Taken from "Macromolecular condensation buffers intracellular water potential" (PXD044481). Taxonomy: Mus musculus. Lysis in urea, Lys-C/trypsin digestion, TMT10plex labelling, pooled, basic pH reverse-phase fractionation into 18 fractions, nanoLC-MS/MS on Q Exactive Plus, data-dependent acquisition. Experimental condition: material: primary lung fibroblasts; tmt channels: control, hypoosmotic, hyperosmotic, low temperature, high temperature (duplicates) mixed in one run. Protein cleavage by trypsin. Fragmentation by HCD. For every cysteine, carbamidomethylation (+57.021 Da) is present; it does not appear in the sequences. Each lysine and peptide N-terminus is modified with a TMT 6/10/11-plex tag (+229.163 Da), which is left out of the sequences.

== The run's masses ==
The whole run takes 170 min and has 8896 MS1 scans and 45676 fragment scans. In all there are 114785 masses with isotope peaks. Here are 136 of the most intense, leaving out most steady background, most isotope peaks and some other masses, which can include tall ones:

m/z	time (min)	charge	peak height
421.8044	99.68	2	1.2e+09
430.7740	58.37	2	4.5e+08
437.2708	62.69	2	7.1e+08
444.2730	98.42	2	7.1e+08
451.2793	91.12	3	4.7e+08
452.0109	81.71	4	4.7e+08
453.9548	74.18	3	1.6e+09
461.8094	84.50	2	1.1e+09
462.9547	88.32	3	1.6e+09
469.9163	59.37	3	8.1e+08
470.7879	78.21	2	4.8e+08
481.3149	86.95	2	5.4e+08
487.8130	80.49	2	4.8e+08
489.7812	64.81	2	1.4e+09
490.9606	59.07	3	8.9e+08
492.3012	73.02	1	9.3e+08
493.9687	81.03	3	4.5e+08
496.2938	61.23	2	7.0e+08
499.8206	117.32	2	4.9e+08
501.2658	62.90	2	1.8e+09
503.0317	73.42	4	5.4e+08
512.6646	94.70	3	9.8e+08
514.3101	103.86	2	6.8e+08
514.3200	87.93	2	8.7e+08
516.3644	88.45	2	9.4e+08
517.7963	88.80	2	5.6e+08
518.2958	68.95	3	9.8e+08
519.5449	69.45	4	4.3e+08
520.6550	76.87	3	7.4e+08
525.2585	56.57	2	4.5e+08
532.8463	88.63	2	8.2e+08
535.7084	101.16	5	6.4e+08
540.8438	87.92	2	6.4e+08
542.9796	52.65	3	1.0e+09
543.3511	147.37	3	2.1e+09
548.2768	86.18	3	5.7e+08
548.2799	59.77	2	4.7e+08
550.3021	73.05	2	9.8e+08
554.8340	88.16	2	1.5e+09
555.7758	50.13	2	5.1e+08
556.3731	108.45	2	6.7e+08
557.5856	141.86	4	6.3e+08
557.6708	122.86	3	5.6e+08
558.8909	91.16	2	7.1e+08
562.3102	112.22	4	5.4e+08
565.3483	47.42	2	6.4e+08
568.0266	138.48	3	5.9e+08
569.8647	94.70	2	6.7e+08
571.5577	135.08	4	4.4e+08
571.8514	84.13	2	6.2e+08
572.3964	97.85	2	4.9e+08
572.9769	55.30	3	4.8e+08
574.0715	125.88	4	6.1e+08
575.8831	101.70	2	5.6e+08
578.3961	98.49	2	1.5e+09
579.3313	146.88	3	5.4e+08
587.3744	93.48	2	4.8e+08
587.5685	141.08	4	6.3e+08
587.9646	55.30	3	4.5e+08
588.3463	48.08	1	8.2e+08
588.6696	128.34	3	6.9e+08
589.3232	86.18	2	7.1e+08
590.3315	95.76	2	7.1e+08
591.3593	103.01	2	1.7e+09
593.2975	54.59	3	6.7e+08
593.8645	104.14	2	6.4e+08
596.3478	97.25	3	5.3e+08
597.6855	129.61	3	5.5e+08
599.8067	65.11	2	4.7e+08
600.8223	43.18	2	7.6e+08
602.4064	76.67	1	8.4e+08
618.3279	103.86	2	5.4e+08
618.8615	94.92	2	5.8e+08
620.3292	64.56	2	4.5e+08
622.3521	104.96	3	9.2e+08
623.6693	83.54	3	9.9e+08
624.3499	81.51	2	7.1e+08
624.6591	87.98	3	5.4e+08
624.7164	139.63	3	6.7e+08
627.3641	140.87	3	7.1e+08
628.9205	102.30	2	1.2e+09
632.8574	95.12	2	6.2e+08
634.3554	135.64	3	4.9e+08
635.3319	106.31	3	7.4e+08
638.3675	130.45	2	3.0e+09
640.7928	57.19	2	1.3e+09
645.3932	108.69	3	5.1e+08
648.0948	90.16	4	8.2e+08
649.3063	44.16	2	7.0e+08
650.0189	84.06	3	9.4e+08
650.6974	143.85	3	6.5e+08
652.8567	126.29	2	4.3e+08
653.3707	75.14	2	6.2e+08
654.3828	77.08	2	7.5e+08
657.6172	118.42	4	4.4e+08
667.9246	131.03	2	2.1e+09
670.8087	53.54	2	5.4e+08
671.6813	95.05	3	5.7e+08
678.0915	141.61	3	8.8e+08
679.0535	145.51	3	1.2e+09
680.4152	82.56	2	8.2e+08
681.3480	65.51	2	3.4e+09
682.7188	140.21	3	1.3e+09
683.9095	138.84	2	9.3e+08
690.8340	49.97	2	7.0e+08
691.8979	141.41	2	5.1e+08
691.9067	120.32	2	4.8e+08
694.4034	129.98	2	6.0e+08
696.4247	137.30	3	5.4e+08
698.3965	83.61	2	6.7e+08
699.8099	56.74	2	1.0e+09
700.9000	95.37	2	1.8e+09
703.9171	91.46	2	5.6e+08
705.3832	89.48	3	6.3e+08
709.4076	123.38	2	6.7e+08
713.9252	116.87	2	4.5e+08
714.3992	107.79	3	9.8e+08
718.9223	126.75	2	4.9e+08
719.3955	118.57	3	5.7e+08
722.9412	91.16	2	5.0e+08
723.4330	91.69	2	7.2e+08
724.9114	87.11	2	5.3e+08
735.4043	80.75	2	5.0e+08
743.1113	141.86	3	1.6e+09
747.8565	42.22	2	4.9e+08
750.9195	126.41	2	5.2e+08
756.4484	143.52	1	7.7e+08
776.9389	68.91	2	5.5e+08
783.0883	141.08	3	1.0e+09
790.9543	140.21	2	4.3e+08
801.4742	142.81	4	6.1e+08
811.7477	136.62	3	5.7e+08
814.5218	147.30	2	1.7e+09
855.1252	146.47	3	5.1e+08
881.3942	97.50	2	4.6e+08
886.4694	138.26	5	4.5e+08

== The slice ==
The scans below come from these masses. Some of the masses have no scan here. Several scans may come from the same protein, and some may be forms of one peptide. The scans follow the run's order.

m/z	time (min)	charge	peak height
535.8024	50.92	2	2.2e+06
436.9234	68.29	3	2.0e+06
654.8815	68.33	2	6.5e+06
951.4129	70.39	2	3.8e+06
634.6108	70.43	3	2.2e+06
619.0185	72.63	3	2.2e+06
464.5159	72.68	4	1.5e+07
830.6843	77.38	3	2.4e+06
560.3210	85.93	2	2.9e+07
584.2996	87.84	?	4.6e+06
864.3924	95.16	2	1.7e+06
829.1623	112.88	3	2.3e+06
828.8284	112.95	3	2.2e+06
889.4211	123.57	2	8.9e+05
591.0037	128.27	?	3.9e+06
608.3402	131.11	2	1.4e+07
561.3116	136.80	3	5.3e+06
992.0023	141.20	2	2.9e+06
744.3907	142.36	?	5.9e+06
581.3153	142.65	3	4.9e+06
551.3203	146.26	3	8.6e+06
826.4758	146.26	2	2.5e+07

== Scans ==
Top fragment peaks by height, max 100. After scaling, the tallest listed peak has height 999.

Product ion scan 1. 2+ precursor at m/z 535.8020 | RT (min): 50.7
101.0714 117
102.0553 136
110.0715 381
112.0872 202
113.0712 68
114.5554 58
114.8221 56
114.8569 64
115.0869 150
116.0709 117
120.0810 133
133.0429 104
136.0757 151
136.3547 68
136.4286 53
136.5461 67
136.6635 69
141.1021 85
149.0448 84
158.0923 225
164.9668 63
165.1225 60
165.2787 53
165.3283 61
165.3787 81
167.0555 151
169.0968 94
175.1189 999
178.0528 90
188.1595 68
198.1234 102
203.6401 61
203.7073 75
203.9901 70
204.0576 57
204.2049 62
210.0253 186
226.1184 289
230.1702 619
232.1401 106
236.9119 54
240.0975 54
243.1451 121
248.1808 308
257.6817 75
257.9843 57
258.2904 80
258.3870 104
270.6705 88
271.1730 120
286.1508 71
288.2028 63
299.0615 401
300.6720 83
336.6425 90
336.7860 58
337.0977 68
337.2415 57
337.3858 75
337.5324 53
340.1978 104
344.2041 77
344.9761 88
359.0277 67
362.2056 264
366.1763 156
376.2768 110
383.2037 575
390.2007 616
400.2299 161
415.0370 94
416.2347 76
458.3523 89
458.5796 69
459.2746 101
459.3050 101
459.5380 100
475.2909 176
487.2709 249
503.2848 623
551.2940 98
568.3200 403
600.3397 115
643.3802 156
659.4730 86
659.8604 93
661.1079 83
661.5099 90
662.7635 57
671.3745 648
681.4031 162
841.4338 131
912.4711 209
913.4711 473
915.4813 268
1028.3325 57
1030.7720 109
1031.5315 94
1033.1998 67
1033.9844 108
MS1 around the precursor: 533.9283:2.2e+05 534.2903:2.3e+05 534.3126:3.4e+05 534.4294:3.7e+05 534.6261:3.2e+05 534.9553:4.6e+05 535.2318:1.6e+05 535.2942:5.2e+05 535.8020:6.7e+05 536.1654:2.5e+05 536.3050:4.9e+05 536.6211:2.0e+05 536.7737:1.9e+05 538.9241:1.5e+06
Fragment ions:
ion	m/z
immonium Q	101.0714
immonium R-NH3	112.0872
immonium C(cam)	133.0429
y1-NH3+	158.0923
y1+	175.1189
whole tag	230.1702
y2-NH3+	286.1508
a1+	362.2056
y3-NH3+	383.2037
b1+	390.2007
y3+	400.2299
a2+	475.2909
b2+	503.2848
y5-NH3+	551.2940
y5+	568.3200
b3+	600.3397
a4+	643.3802
b4+	671.3745
y6+	681.4031
Shortlist:
1. CLPAPQR, probability 0.95
Source protein: Transcription intermediary factor 1-alpha (Trim24, Q64127)

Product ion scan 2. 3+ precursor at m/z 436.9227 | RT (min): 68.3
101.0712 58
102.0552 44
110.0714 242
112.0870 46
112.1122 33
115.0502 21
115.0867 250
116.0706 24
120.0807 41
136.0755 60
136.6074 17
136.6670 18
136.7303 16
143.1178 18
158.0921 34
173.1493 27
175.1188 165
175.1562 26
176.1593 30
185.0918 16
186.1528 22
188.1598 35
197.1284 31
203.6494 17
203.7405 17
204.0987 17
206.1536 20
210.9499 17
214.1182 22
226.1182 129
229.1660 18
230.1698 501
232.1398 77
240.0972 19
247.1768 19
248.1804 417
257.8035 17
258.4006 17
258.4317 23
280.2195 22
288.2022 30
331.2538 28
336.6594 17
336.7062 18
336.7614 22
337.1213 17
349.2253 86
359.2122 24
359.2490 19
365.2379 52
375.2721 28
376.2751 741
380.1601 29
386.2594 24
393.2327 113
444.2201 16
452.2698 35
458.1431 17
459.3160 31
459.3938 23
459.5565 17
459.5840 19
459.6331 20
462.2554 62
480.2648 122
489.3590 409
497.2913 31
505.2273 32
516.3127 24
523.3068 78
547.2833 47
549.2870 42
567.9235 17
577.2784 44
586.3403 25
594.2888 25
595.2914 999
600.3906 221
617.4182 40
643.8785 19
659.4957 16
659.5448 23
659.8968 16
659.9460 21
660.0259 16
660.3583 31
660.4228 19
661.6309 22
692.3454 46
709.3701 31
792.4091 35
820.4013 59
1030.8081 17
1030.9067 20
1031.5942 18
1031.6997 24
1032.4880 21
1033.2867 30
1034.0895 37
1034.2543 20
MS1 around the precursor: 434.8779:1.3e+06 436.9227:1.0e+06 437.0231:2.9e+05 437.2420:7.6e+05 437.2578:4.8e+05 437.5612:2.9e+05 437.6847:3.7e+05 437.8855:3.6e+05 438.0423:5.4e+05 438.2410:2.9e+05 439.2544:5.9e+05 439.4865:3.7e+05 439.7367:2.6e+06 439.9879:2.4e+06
Fragment ions:
ion	m/z
immonium Q	101.0712
immonium Y	136.0755
int. PQ	226.1182
whole tag	230.1698
y4-NH3++	349.2253
y1-NH3+	359.2490
a1+	365.2379
y1+	376.2751
b1+	393.2327
a2+	452.2698
b2-H2O+	462.2554
b2+	480.2648
y2+	489.3590
b3-H2O+	577.2784
b3+	595.2914
y3-NH3+	600.3906
y3+	617.4182
b4+	692.3454
a5+	792.4091
b5+	820.4013
Shortlist:
1. YSDPQIK, probability 0.99
Source protein: Dedicator of cytokinesis protein 7 (Dock7, Q8R1A4)

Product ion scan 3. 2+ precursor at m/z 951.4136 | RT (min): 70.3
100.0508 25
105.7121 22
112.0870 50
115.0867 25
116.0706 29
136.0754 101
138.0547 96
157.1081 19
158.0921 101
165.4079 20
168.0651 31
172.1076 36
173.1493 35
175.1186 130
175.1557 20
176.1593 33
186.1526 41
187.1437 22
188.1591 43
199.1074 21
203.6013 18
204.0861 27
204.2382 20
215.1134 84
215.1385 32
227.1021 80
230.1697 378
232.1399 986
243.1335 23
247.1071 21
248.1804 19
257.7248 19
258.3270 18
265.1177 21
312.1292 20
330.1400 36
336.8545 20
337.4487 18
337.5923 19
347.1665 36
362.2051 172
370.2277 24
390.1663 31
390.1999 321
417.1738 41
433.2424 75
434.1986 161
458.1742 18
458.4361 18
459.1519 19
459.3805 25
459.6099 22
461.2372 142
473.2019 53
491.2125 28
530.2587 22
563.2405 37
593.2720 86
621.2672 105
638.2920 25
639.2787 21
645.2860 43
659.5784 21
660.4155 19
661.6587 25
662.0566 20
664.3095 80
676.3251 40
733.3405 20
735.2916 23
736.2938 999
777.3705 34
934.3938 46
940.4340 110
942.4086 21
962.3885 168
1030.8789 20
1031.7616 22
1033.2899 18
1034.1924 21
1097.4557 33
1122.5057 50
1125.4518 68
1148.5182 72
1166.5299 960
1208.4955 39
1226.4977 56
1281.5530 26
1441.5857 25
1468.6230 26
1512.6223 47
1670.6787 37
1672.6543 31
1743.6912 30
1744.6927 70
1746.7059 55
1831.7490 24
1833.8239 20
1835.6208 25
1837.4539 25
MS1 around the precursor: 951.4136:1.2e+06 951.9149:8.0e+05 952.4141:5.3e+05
Fragment ions:
ion	m/z
immonium R-NH3	112.0870
immonium Y	136.0754
y1-H2O+	157.1081
y1-NH3+	158.0921
y1+	175.1186
int. TL-CO	187.1437
int. PE-CO	199.1074
y2-NH3+	215.1134
int. TL	215.1385
int. PE	227.1021
whole tag	230.1697
y2+	232.1399
int. LE	243.1335
int. YT-H2O	247.1071
int. YT	265.1177
y3-NH3+	330.1400
y3+	347.1665
a1+	362.2051
int. PEY	390.1663
b1+	390.1999
y4-NH3+	417.1738
a2+	433.2424
y4+	434.1986
b2+	461.2372
int. PEYT	491.2125
y5+	563.2405
a3+	593.2720
b3+	621.2672
y6+	676.3251
int. PEYTLE	733.3405
b4+	736.2938
y7+	777.3705
a6+	934.3938
y8+	940.4340
precursor-H2O++	942.4086
b6+	962.3885
a7+	1097.4557
b7+	1125.4518
y10-H2O+	1148.5182
y10+	1166.5299
b8-H2O+	1208.4955
b8+	1226.4977
y11+	1281.5530
y12+	1441.5857
b10+	1468.6230
y13+	1512.6223
b12+	1670.6787
Shortlist:
1. CACDPEYTLESDGR, probability 0.99
Source protein: Low-density lipoprotein receptor-related protein 2 (Lrp2, A2ARV4)

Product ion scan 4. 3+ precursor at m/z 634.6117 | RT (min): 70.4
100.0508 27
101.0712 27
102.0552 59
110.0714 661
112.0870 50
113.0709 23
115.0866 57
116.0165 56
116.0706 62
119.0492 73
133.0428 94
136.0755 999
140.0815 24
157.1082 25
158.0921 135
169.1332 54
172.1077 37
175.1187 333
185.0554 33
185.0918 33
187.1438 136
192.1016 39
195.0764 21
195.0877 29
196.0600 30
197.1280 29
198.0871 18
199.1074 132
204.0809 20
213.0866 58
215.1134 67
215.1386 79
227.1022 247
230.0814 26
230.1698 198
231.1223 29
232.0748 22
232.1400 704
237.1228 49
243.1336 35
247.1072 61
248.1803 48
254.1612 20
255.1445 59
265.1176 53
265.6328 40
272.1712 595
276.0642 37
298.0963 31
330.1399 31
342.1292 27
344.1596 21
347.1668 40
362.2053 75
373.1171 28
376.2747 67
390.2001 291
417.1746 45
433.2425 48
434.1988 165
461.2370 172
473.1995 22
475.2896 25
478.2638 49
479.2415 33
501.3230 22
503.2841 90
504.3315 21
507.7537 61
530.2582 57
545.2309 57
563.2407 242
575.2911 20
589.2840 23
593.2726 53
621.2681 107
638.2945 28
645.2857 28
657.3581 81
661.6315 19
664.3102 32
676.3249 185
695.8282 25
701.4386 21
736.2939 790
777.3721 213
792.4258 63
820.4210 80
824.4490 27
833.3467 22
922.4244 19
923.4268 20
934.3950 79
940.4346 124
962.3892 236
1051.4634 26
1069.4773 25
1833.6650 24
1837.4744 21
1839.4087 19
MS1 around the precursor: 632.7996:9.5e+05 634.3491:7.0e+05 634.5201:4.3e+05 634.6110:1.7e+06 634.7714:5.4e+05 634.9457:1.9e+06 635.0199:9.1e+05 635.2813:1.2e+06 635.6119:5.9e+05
The same neutral mass as scan 3, at another charge and at about the same time. Recurring here: scan 3's y1+, y2+, y3+, y4+, y5+, y6+, y7+ and y8+.
Fragment ions:
ion	m/z
immonium E	102.0552
immonium R-NH3	112.0870
immonium C(cam)	133.0428
immonium Y	136.0755
y1-H2O+	157.1082
y1-NH3+	158.0921
y1+	175.1187
int. DP-CO	185.0918
int. TL-CO	187.1438
int. TL-H2O	197.1280
int. PE-CO	199.1074
int. AC-CO	204.0809
int. DP	213.0866
y2-NH3+	215.1134
int. TL	215.1386
int. PE	227.1022
whole tag	230.1698
int. AC	232.0748
y2+	232.1400
int. YT-CO	237.1228
int. LE	243.1336
int. YT-H2O	247.1072
int. YT	265.1176
int. CD	276.0642
y3-NH3+	330.1399
int. DPE	342.1292
y3+	347.1668
a1+	362.2053
int. CDP	373.1171
b1+	390.2001
y4-NH3+	417.1746
a2+	433.2425
y4+	434.1988
b2+	461.2370
y5-H2O+	545.2309
y5+	563.2407
a3+	593.2726
b3+	621.2681
y6+	676.3249
b4+	736.2939
y7+	777.3721
b5+	833.3467
y8-H2O+	922.4244
y8-H2O+ isotope	923.4268
a6+	934.3950
y8+	940.4346
b6+	962.3892
y9-H2O+	1051.4634
y9+	1069.4773
Shortlist:
1. CACDPEYTLESDGR, probability 0.99
Source protein: Low-density lipoprotein receptor-related protein 2 (Lrp2, A2ARV4)

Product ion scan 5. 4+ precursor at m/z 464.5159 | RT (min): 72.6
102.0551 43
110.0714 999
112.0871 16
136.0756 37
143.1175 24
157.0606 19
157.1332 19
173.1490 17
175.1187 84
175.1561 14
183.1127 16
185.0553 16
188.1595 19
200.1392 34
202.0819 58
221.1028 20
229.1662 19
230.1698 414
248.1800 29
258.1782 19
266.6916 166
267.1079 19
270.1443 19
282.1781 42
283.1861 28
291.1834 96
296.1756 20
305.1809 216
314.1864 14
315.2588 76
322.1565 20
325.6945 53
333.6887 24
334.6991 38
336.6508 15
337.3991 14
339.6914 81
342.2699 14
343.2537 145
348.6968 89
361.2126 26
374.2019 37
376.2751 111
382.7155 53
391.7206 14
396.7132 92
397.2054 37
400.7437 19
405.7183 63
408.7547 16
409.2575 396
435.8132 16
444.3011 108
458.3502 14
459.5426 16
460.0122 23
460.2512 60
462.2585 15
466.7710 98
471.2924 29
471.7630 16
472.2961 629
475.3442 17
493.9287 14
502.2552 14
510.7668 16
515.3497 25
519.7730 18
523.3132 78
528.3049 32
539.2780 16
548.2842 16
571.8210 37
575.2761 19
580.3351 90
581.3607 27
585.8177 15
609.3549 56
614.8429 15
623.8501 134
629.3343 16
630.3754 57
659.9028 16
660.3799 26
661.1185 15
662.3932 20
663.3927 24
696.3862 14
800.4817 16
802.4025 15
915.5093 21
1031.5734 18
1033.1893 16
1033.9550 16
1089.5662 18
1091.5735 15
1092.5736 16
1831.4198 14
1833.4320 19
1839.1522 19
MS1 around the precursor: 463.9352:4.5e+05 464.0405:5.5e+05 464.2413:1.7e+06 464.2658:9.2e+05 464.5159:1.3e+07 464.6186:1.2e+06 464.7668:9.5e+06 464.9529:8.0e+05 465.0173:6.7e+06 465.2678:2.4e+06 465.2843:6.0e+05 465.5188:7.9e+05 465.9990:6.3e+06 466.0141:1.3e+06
Fragment ions:
ion	m/z
immonium E	102.0551
immonium H	110.0714
immonium R-NH3	112.0871
int. SN	202.0819
whole tag	230.1698
y2-NH3++	258.1782
y2++	266.6916
int. EH	267.1079
b3-H2O++	296.1756
b3++	305.1809
a1+	315.2588
b4-H2O++	339.6914
b1+	343.2537
b4++	348.6968
y1+	376.2751
b5-H2O++	396.7132
b5-NH3++	397.2054
y5-NH3++	400.7437
b5++	405.7183
y5++	409.2575
a2+	444.3011
precursor-H2O++++	460.0122
b6++	462.2585
y6++	466.7710
b2+	472.2961
b11+++	493.9287
b7-H2O++	510.7668
y2-NH3+	515.3497
b7++	519.7730
y7++	523.3132
b8-H2O++	539.2780
b8++	548.2842
y8-NH3++	571.8210
y8++	580.3351
a3+	581.3607
b3+	609.3549
y9-H2O++	614.8429
y9++	623.8501
y3-NH3+	630.3754
b4+	696.3862
y5-NH3+	800.4817
y6-NH3+	915.5093
Shortlist:
1. IEHSNLDGLDRK, probability 0.99
Source protein: Low-density lipoprotein receptor-related protein 2 (Lrp2, A2ARV4)

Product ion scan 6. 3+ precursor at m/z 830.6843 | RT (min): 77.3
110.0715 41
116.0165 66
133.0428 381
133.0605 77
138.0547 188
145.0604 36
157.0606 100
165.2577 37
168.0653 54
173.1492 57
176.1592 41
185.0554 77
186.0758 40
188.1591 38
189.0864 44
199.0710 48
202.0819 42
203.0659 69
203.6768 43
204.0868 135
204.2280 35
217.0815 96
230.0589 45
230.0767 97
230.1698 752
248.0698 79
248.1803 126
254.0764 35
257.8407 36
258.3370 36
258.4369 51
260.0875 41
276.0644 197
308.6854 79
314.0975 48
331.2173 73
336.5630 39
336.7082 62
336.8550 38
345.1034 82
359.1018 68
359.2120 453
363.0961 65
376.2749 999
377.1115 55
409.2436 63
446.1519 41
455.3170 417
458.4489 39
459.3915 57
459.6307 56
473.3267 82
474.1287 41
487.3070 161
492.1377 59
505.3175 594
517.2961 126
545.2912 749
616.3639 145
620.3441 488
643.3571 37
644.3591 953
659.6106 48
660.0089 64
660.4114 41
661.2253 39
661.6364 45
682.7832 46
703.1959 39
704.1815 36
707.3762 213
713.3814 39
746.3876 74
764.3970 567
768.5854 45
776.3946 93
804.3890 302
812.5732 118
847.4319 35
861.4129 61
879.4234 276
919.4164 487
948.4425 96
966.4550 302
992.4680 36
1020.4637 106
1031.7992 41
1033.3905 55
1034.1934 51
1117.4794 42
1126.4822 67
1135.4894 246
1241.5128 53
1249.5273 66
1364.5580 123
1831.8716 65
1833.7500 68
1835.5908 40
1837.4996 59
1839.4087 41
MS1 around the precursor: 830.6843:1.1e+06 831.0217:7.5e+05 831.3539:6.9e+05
Fragment ions:
ion	m/z
immonium C(cam)	133.0428
int. GS	145.0604
int. SD-H2O	185.0554
int. DT-CO	189.0864
int. DT-H2O	199.0710
int. DN-CO	202.0819
int. SD	203.0659
int. DT	217.0815
int. CS-H2O	230.0589
int. DN	230.0767
whole tag	230.1698
int. CS	248.0698
int. SDG	260.0875
int. CD	276.0644
a1+	331.2173
int. DND	345.1034
int. CDT-H2O	359.1018
b1+	359.2120
int. DCS	363.0961
y1+	376.2749
int. CDT	377.1115
int. DTDN	446.1519
y2-H2O+	487.3070
int. CDTD	492.1377
y2+	505.3175
a2+	517.2961
b2+	545.2912
a3+	616.3639
y3+	620.3441
b3+	644.3591
y4+	707.3762
y5-H2O+	746.3876
y5+	764.3970
a4+	776.3946
b4+	804.3890
y6-H2O+	861.4129
y6+	879.4234
b5+	919.4164
y7-H2O+	948.4425
y7+	966.4550
a6+	992.4680
b6+	1020.4637
b7-H2O+	1117.4794
y8+	1126.4822
b7+	1135.4894
y9+	1241.5128
b8+	1249.5273
b9+	1364.5580
Shortlist:
1. EWVCDTDNDCSDGSDEK, probability 0.99
Source protein: Low-density lipoprotein receptor-related protein 2 (Lrp2, A2ARV4)

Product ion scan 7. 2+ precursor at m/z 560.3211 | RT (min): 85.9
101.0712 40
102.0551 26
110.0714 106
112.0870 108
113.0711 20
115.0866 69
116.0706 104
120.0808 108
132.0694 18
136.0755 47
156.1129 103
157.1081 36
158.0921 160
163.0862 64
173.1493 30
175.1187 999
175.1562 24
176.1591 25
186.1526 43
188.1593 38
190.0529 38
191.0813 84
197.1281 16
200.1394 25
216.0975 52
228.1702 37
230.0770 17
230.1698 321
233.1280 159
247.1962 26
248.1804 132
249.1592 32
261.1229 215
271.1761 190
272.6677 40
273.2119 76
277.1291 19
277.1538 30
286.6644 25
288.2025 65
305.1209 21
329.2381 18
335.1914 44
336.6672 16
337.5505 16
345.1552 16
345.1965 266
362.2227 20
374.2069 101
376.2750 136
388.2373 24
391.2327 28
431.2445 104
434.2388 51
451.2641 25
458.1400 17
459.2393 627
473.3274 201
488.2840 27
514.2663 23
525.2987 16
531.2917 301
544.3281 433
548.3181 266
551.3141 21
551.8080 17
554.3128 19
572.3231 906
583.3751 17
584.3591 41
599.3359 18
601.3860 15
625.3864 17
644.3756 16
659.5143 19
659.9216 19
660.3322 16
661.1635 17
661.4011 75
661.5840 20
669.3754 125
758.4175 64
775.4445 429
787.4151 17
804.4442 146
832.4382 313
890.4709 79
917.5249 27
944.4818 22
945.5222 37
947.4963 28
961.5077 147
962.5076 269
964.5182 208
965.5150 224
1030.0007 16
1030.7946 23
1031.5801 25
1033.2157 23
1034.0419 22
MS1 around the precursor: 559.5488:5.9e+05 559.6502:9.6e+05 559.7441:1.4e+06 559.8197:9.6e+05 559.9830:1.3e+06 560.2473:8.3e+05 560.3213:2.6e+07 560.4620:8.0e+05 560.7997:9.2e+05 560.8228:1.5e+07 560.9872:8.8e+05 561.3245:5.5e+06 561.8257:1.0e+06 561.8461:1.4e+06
Fragment ions:
ion	m/z
immonium R-NH3	112.0870
immonium Y	136.0755
y1-H2O+	157.1081
y1-NH3+	158.0921
y1+	175.1187
whole tag	230.1698
int. PY-CO	233.1280
int. YL-CO	249.1592
int. PY	261.1229
y2-NH3+	271.1761
int. YL	277.1538
y2+	288.2025
b1+	345.1965
int. IPY	374.2069
a2+	431.2445
y3-NH3+	434.2388
y3+	451.2641
b2+	459.2393
y4-NH3+	531.2917
a3+	544.3281
y4+	548.3181
precursor-H2O++	551.3141
precursor-NH3++	551.8080
b3-H2O+	554.3128
b3+	572.3231
y5-NH3+	644.3756
y5+	661.4011
b4+	669.3754
y6-NH3+	758.4175
y6+	775.4445
a5+	804.4442
b5+	832.4382
a6+	917.5249
b6+	945.5222
Shortlist:
1. DNIPYLR, probability 0.99
Source protein: Low-density lipoprotein receptor-related protein 2 (Lrp2, A2ARV4)

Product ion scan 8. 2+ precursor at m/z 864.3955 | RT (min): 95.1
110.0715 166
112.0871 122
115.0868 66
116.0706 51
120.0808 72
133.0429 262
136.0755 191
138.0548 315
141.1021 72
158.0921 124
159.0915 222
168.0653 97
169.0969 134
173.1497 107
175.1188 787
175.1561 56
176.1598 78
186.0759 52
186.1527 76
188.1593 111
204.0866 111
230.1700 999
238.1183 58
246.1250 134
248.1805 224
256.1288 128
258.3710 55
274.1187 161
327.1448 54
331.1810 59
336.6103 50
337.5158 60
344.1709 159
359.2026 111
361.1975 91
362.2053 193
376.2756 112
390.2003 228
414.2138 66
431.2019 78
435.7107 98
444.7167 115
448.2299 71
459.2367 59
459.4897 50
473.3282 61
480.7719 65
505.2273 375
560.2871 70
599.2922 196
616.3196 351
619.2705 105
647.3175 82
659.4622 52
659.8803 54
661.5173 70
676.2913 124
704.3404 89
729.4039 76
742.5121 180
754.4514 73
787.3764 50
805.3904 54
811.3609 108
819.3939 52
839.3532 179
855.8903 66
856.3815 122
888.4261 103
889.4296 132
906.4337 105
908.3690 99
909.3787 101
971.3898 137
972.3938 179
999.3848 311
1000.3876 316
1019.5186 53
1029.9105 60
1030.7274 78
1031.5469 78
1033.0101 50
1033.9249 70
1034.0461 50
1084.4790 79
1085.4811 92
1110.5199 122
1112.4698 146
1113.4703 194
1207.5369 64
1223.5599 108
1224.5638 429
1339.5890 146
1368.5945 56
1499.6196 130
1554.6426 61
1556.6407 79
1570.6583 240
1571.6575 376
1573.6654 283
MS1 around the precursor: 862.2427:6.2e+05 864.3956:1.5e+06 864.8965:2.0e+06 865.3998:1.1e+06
Fragment ions:
ion	m/z
immonium R-NH3	112.0871
immonium C(cam)	133.0429
immonium Y	136.0755
y1-NH3+	158.0921
immonium W	159.0915
y1+	175.1188
whole tag	230.1700
int. PAS-H2O	238.1183
int. PAS	256.1288
y2-NH3+	344.1709
y2+	361.1975
a1+	362.2053
b1+	390.2003
y3-NH3+	431.2019
y3+	448.2299
b2+	505.2273
y5-NH3+	599.2922
y5+	616.3196
b3+	619.2705
b4+	676.2913
y6+	729.4039
a5+	811.3609
b5+	839.3532
y7+	889.4296
a6+	971.3898
b6+	999.3848
b6+ isotope	1000.3876
a7+	1084.4790
a7+ isotope	1085.4811
b7+	1112.4698
b7+ isotope	1113.4703
y10+	1223.5599
Shortlist:
1. CDNGYCIPASWR, probability 0.99
Source protein: Low-density lipoprotein receptor-related protein 2 (Lrp2, A2ARV4)

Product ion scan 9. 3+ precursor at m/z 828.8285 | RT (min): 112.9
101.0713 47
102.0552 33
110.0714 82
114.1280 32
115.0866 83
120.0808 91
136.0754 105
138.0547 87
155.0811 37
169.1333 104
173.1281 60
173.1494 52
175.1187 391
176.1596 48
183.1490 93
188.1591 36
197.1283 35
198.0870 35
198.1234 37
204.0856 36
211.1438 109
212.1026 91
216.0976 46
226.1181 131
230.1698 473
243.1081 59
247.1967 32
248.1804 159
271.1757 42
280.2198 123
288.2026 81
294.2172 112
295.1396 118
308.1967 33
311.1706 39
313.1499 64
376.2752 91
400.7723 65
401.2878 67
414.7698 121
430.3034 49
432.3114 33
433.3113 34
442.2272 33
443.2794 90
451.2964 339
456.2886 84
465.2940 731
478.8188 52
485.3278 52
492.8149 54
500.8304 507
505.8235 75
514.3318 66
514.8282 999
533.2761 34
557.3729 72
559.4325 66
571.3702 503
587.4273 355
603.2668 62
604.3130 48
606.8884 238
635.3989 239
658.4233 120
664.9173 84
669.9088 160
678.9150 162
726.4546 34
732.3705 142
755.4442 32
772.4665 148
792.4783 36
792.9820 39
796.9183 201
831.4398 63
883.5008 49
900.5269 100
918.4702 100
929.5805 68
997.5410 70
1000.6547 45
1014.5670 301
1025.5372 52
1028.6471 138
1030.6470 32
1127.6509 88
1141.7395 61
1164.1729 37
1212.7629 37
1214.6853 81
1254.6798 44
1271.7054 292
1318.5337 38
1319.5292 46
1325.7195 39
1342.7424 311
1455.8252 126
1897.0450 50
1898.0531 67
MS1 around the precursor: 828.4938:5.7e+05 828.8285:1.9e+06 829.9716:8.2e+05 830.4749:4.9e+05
Fragment ions:
ion	m/z
immonium Q	101.0713
int. PG	155.0811
y1+	175.1187
int. AGS-H2O	198.0870
int. AGS	216.0976
whole tag	230.1698
int. NQ	243.1081
y2-NH3+	271.1757
y2+	288.2026
b1++	294.2172
y3+	401.2878
b4++	414.7698
int. PGSTV	442.2272
b5-H2O++	456.2886
b5++	465.2940
b6-H2O++	505.8235
b6++	514.8282
a1+	559.4325
b7++	571.3702
b1+	587.4273
b8++	606.8884
b9++	635.3989
y6+	658.4233
b10-H2O++	669.9088
b10++	678.9150
b11-H2O++	726.4546
y7-NH3+	755.4442
y7+	772.4665
b12++	792.4783
b12++ isotope	792.9820
y8-NH3+	883.5008
y8+	900.5269
b5+	929.5805
y9-NH3+	997.5410
a6+	1000.6547
y9+	1014.5670
b6+	1028.6471
y10+	1127.6509
b7+	1141.7395
b8+	1212.7629
y11+	1214.6853
y12-NH3+	1254.6798
y12+	1271.7054
y13-NH3+	1325.7195
y13+	1342.7424
y14+	1455.8252
y19+	1897.0450
y19+ isotope	1898.0531
Shortlist:
1. KPGSTVIAGSINQNGSLLIR selected as M+1, probability 0.99
Source protein: Copper-transporting ATPase 1 (Atp7a, Q64430)

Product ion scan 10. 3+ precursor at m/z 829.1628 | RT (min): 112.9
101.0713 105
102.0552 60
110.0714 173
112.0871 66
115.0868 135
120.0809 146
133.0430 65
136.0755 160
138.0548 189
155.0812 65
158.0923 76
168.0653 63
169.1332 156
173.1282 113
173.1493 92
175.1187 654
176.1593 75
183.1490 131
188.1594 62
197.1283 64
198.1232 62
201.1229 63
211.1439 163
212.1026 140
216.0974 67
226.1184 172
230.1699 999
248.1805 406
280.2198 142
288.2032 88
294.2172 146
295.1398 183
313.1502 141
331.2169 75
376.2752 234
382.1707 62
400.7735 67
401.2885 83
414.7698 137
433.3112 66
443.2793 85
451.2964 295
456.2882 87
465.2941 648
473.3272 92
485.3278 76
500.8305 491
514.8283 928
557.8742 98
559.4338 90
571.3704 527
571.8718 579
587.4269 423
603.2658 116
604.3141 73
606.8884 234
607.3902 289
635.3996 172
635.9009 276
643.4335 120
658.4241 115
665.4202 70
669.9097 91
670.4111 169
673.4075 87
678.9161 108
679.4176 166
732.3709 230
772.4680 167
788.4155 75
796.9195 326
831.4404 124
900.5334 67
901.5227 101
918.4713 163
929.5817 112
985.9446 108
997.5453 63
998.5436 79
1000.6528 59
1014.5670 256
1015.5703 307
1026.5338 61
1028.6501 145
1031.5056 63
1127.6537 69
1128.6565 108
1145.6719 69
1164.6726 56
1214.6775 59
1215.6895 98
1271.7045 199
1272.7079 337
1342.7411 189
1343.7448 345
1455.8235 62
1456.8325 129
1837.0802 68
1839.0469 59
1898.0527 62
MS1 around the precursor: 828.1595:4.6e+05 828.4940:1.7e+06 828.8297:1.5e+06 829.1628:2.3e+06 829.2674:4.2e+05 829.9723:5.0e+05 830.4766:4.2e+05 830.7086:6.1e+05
Fragment ions:
ion	m/z
immonium Q	101.0713
immonium R-NH3	112.0871
y1-NH3+	158.0923
y1+	175.1187
int. AGS	216.0974
whole tag	230.1699
y2+	288.2032
b1++	294.2172
y3+	401.2885
b4++	414.7698
b5-H2O++	456.2882
b5++	465.2941
b6++	514.8283
a1+	559.4338
b7++	571.3704
b7++ isotope	571.8718
b1+	587.4269
b8++	606.8884
b8++ isotope	607.3902
b9++	635.3996
b9++ isotope	635.9009
y6+	658.4241
b10-H2O++	669.9097
b10-H2O++ isotope	670.4111
b10++	678.9161
b10++ isotope	679.4176
y7+	772.4680
y8+	900.5334
b5+	929.5817
y9-NH3+	997.5453
y9-NH3+ isotope	998.5436
a6+	1000.6528
y9+	1014.5670
y9+ isotope	1015.5703
b6+	1028.6501
y10+	1127.6537
y10+ isotope	1128.6565
y11+	1214.6775
y11+ isotope	1215.6895
y12+	1271.7045
y12+ isotope	1272.7079
y13+	1342.7411
y13+ isotope	1343.7448
y14+	1455.8235
y14+ isotope	1456.8325
Shortlist:
1. KPGSTVIAGSINQNGSLLIR selected as M+2, probability 0.99
Source protein: Copper-transporting ATPase 1 (Atp7a, Q64430)

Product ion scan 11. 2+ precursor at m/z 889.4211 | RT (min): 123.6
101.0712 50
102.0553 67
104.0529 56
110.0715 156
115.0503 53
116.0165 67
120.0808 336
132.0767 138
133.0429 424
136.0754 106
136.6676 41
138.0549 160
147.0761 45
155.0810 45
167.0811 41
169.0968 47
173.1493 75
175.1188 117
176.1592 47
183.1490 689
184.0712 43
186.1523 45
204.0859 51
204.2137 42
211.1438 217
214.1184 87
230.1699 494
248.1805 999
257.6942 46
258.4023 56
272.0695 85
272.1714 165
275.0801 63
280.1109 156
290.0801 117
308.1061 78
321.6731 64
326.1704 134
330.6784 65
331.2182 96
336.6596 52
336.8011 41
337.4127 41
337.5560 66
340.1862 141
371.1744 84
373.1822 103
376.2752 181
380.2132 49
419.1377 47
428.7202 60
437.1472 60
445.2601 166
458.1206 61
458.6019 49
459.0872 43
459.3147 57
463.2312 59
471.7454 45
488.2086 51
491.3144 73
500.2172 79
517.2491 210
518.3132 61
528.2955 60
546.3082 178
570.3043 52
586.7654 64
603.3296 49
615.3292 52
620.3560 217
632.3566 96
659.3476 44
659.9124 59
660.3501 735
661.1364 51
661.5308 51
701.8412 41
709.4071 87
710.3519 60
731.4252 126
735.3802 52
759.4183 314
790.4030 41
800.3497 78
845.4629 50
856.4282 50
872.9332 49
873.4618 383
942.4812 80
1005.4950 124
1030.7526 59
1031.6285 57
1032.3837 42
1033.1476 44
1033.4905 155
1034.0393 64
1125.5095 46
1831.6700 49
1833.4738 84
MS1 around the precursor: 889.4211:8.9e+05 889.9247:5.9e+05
Fragment ions: nothing assigned
Shortlist: no peptide assigned

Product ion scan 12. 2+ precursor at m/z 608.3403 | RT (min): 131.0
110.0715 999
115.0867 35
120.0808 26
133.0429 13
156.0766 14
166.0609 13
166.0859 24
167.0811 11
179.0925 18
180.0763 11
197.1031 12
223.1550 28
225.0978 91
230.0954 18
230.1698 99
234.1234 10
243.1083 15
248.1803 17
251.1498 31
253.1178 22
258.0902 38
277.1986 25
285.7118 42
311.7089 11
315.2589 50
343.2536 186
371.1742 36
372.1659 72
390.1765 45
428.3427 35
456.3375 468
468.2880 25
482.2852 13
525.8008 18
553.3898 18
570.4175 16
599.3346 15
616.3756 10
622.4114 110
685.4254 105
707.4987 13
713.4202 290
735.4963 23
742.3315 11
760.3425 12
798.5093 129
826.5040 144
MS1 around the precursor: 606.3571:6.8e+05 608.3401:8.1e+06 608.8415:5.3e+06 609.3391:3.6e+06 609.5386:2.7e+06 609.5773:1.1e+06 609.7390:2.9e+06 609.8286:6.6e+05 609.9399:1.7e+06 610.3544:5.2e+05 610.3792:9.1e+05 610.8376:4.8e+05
Fragment ions:
ion	m/z
immonium H	110.0715
immonium F	120.0808
immonium C(cam)	133.0429
y1+	166.0859
int. HS-CO	197.1031
int. LH-CO	223.1550
int. HS	225.0978
int. PC-CO	230.0954
whole tag	230.1698
int. LH	251.1498
y2+	253.1178
int. PC	258.0902
a1+	315.2589
b1+	343.2536
int. LPC	371.1742
y3-H2O+	372.1659
y3+	390.1765
a2+	428.3427
b2+	456.3375
b6++	482.2852
b7++	525.8008
b3+	553.3898
precursor-H2O++	599.3346
a4+	685.4254
b4+	713.4202
y6-H2O+	742.3315
y6+	760.3425
a5+	798.5093
b5+	826.5040
Shortlist:
1. LLPCLHSF, probability 0.99
Source protein: Transcription intermediary factor 1-alpha (Trim24, Q64127) (or a close relative)

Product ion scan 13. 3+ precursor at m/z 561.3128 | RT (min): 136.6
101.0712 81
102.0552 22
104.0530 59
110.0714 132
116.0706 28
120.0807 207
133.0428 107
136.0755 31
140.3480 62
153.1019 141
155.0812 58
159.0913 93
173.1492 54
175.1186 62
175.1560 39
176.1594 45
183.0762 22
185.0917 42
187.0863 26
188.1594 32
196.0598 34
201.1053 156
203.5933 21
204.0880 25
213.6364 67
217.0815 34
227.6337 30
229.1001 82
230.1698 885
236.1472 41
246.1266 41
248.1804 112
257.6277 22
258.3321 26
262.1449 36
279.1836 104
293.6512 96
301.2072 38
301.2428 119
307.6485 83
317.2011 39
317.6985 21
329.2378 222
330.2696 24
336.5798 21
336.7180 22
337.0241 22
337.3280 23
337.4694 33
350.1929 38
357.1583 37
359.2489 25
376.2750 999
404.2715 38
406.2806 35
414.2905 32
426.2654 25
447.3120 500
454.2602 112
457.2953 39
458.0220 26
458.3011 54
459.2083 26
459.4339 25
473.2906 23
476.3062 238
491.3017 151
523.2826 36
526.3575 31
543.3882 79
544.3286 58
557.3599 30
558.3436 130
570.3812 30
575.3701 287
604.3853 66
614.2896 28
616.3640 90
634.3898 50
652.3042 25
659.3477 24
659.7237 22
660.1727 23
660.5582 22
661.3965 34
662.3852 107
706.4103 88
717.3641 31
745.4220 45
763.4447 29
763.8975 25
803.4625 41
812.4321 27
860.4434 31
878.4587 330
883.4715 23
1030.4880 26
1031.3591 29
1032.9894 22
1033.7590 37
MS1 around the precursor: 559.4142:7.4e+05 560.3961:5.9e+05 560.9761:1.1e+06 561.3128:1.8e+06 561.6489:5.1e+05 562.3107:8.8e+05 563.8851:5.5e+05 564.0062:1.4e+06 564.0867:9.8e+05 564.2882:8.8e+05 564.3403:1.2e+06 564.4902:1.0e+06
Fragment ions:
ion	m/z
immonium Q	101.0712
immonium M	104.0530
immonium F	120.0807
immonium W	159.0913
int. PM-CO	201.1053
int. TD	217.0815
int. PM	229.1001
whole tag	230.1698
a1+	301.2428
b1+	329.2378
int. PMQ	357.1583
y1-NH3+	359.2489
y1+	376.2750
y2+	447.3120
b2+	476.3062
y3-H2O+	557.3599
y3-NH3+	558.3436
y3+	575.3701
a3+	634.3898
b3+	662.3852
y4+	706.4103
b4-H2O+	745.4220
y5+	803.4625
b5-H2O+	860.4434
b5+	878.4587
Shortlist:
1. VFWTDPMQAK selected as M+1, probability 0.99
Source protein: Low-density lipoprotein receptor-related protein 2 (Lrp2, A2ARV4)

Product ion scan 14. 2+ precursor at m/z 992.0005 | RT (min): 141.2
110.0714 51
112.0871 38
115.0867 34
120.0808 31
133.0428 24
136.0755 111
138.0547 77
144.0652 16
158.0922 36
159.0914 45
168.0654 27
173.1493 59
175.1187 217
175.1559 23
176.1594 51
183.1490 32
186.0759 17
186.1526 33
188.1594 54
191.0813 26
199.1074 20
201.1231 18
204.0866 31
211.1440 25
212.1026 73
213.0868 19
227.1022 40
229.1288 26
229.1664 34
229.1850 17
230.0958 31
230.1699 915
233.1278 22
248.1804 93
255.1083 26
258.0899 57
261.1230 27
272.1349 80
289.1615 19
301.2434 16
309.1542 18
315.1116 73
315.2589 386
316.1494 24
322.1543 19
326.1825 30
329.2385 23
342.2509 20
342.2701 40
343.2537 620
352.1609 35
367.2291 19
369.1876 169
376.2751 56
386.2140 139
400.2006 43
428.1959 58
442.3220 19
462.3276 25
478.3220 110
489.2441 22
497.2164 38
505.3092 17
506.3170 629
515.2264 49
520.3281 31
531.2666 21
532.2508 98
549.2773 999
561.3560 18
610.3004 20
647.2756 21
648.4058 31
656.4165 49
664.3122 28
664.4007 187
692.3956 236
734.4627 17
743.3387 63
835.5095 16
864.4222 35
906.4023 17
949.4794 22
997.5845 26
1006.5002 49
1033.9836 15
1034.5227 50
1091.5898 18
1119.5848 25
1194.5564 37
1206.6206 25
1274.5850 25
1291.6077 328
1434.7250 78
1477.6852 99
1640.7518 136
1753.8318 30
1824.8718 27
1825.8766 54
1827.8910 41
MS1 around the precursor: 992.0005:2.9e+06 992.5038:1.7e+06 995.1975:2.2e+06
Fragment ions:
ion	m/z
immonium R-NH3	112.0871
immonium C(cam)	133.0428
immonium Y	136.0755
y1-NH3+	158.0922
immonium W	159.0914
y1+	175.1187
int. LS	201.1231
int. PN	212.1026
int. PC-CO	230.0958
whole tag	230.1699
int. YP-CO	233.1278
int. PC	258.0899
int. YP	261.1230
y2-NH3+	272.1349
y2+	289.1615
int. PCG	315.1116
a1+	315.2589
int. SID	316.1494
b1+	343.2537
y3-NH3+	369.1876
y3+	386.2140
int. PCGL	428.1959
a2+	478.3220
b2+	506.3170
int. PCGLS	515.2264
y4-H2O+	531.2666
y4-NH3+	532.2508
y4+	549.2773
y5-NH3+	647.2756
a3+	664.4007
b3+	692.3956
y7+	864.4222
b5+	949.4794
b6+	1006.5002
y9+	1034.5227
a7+	1091.5898
b7+	1119.5848
y10+	1194.5564
b8+	1206.6206
y11-NH3+	1274.5850
y11+	1291.6077
b10+	1434.7250
y12+	1477.6852
y13+	1640.7518
Shortlist:
1. IYWPCGLSIDYPNR, probability 0.99
Source protein: Low-density lipoprotein receptor-related protein 2 (Lrp2, A2ARV4)

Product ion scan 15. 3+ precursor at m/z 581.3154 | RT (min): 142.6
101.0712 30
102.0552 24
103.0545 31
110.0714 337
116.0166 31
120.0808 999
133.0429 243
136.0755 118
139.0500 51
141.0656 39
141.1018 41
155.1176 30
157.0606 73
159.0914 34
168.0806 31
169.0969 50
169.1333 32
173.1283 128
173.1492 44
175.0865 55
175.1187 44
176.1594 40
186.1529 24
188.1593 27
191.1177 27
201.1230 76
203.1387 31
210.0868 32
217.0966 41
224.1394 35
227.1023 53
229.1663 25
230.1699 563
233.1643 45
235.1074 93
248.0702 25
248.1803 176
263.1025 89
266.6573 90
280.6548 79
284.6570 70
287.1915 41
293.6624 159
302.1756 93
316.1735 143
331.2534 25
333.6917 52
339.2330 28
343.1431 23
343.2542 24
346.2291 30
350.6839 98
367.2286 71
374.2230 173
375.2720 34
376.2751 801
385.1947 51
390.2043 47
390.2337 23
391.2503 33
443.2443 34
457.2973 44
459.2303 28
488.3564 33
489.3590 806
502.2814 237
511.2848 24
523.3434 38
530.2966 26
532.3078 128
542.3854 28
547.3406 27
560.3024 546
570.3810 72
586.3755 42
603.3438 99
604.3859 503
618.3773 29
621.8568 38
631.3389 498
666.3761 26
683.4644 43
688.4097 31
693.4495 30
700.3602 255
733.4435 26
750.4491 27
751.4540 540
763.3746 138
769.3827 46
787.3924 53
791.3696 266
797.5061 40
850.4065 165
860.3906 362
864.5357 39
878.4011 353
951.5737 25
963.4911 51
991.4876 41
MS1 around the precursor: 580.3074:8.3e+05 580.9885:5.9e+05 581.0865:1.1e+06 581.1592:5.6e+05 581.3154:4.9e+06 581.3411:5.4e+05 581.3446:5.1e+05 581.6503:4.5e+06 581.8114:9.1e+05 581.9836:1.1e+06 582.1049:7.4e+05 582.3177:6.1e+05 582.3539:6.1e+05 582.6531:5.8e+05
Fragment ions:
ion	m/z
immonium F	120.0808
immonium C(cam)	133.0429
immonium W	159.0914
int. SI-CO	173.1283
int. SI	201.1230
whole tag	230.1699
int. FD-CO	235.1074
int. CS	248.0702
int. FD	263.1025
b1+	287.1915
a2+	346.2291
y4-H2O++	367.2286
b2+	374.2230
y1+	376.2751
y2+	489.3590
a3+	532.3078
b3+	560.3024
y3-H2O+	586.3755
a4+	603.3438
y3+	604.3859
b4+	631.3389
y4-H2O+	733.4435
y4+	751.4540
a5+	763.3746
b5+	791.3696
a6+	850.4065
b6-H2O+	860.3906
y5+	864.5357
b6+	878.4011
y6+	951.5737
a7+	963.4911
b7+	991.4876
Shortlist:
1. GSWACSIFDLK, probability 0.99
Source protein: Dedicator of cytokinesis protein 7 (Dock7, Q8R1A4)

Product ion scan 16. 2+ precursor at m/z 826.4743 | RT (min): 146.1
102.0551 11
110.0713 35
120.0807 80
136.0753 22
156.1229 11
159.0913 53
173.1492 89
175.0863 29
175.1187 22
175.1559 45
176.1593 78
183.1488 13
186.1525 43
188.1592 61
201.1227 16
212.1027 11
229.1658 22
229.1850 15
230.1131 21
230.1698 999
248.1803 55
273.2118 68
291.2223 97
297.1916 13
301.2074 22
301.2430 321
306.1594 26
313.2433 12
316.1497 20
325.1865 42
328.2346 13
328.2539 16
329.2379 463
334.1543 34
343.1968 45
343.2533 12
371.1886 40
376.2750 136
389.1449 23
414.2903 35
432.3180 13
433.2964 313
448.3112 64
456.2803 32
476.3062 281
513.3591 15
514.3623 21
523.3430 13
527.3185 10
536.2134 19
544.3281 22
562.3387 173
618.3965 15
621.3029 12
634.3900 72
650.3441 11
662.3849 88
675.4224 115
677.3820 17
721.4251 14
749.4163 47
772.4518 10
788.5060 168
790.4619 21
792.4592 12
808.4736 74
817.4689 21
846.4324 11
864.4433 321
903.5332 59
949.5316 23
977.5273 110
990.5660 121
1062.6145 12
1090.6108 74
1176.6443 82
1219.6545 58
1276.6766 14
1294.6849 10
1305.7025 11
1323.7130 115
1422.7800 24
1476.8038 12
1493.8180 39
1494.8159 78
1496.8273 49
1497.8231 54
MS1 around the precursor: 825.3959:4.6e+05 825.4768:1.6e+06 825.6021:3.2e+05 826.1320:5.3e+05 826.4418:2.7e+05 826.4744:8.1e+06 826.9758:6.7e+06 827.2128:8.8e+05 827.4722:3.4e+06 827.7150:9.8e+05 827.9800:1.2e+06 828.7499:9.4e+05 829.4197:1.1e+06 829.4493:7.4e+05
Fragment ions:
ion	m/z
immonium E	102.0551
immonium F	120.0807
immonium W	159.0913
whole tag	230.1698
a1+	301.2430
int. FW-CO	306.1594
int. SDL	316.1497
b1+	329.2379
int. FW	334.1543
y1+	376.2750
int. WSD	389.1449
y2+	433.2964
a2+	448.3112
b2+	476.3062
int. FWSD	536.2134
y3-H2O+	544.3281
y3+	562.3387
a3+	634.3900
b3+	662.3849
y4+	675.4224
a4+	721.4251
b4+	749.4163
y5+	788.5060
precursor-H2O++	817.4689
b5-H2O+	846.4324
b5+	864.4433
y6+	903.5332
a6+	949.5316
b6+	977.5273
y7+	990.5660
a7+	1062.6145
b7+	1090.6108
y8+	1176.6443
b8+	1219.6545
b9+	1276.6766
y9-H2O+	1305.7025
y9+	1323.7130
Shortlist:
1. VFWSDLLEGK, probability 0.99
Source protein: Low-density lipoprotein receptor-related protein 2 (Lrp2, A2ARV4)

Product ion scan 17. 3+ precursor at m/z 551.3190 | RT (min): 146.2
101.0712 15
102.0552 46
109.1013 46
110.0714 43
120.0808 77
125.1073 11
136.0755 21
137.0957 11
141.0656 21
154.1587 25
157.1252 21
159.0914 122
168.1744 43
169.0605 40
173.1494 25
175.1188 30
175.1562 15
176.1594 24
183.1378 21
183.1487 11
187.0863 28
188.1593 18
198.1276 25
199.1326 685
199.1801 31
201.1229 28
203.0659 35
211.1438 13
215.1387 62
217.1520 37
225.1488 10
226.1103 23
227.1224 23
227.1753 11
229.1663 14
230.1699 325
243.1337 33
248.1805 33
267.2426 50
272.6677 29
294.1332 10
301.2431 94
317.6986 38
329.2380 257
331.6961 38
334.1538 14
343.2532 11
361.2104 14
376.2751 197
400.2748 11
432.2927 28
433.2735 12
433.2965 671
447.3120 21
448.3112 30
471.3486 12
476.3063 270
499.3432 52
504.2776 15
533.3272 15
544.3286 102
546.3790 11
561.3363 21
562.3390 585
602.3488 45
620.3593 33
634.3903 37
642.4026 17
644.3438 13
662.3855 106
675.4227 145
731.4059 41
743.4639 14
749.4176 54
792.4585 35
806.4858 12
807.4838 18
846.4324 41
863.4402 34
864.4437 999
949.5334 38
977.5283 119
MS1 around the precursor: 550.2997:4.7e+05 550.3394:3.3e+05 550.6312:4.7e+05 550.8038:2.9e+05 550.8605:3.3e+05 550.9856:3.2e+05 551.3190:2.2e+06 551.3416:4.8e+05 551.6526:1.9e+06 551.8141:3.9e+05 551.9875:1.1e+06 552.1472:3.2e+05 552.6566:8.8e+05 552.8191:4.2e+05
The same neutral mass as scan 16, in a different charge state and at about the same time. Recurring here: that scan's b3+, b4+, b5+, b6+, y1+, y2+, y3+ and y4+.
Fragment ions:
ion	m/z
immonium E	102.0552
immonium F	120.0808
immonium W	159.0914
int. LL-CO	199.1801
int. SD	203.0659
int. LE-CO	215.1387
y2++	217.1520
int. LL	227.1753
whole tag	230.1699
int. LE	243.1337
y3-H2O++	272.6677
a1+	301.2431
b1+	329.2380
int. FW	334.1538
y1+	376.2751
y2+	433.2965
a2+	448.3112
b2+	476.3063
y3-H2O+	544.3286
y3+	562.3390
a3+	634.3903
b3+	662.3855
y4+	675.4227
b4-H2O+	731.4059
b4+	749.4176
b5-H2O+	846.4324
b5+	864.4437
a6+	949.5334
b6+	977.5283
Shortlist:
1. VFWSDLLEGK, probability 0.99
Source protein: Low-density lipoprotein receptor-related protein 2 (Lrp2, A2ARV4)

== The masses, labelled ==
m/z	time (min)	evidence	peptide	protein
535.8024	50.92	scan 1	CLPAPQR	Trim24
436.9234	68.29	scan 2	YSDPQIK	Dock7
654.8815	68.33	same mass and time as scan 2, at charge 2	YSDPQIK	Dock7
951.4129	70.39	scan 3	CACDPEYTLESDGR	Lrp2
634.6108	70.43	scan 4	CACDPEYTLESDGR	Lrp2
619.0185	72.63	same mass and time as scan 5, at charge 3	IEHSNLDGLDRK	Lrp2
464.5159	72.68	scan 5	IEHSNLDGLDRK	Lrp2
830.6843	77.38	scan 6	EWVCDTDNDCSDGSDEK	Lrp2
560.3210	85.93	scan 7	DNIPYLR	Lrp2
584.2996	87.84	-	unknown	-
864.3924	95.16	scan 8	CDNGYCIPASWR	Lrp2
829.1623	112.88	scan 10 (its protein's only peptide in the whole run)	KPGSTVIAGSINQNGSLLIR selected as M+2	Atp7a (rests on one peptide)
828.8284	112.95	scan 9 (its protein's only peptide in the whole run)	KPGSTVIAGSINQNGSLLIR selected as M+1	Atp7a (rests on one peptide)
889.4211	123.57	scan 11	unknown	-
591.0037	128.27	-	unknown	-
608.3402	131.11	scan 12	LLPCLHSF	Trim24 (or a close relative)
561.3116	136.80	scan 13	VFWTDPMQAK selected as M+1	Lrp2
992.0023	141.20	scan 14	IYWPCGLSIDYPNR	Lrp2
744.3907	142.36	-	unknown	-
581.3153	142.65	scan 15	GSWACSIFDLK	Dock7
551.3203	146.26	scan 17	VFWSDLLEGK	Lrp2
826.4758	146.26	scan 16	VFWSDLLEGK	Lrp2

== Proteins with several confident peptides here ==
- Scans 1 and 12: 2 peptides of Transcription intermediary factor 1-alpha (Trim24, Q64127). These scans cover residues 66-73 and 77-83 of its 1051 residues. 1 of the peptides could also come from a close relative.
- Scans 2 and 15: 2 peptides of Dedicator of cytokinesis protein 7 (Dock7, Q8R1A4). These scans cover residues 189-199 and 1228-1234 of its 2130 residues.
- Scans 3, 4, 5, 6, 7, 8, 13, 14, 16 and 17: 8 peptides of Low-density lipoprotein receptor-related protein 2 (Lrp2, A2ARV4). These scans cover residues 35-46, 437-446, 893-904, 1126-1142, 1414-1427, 1481-1490, 1598-1611 and 2000-2006 of its 4660 residues.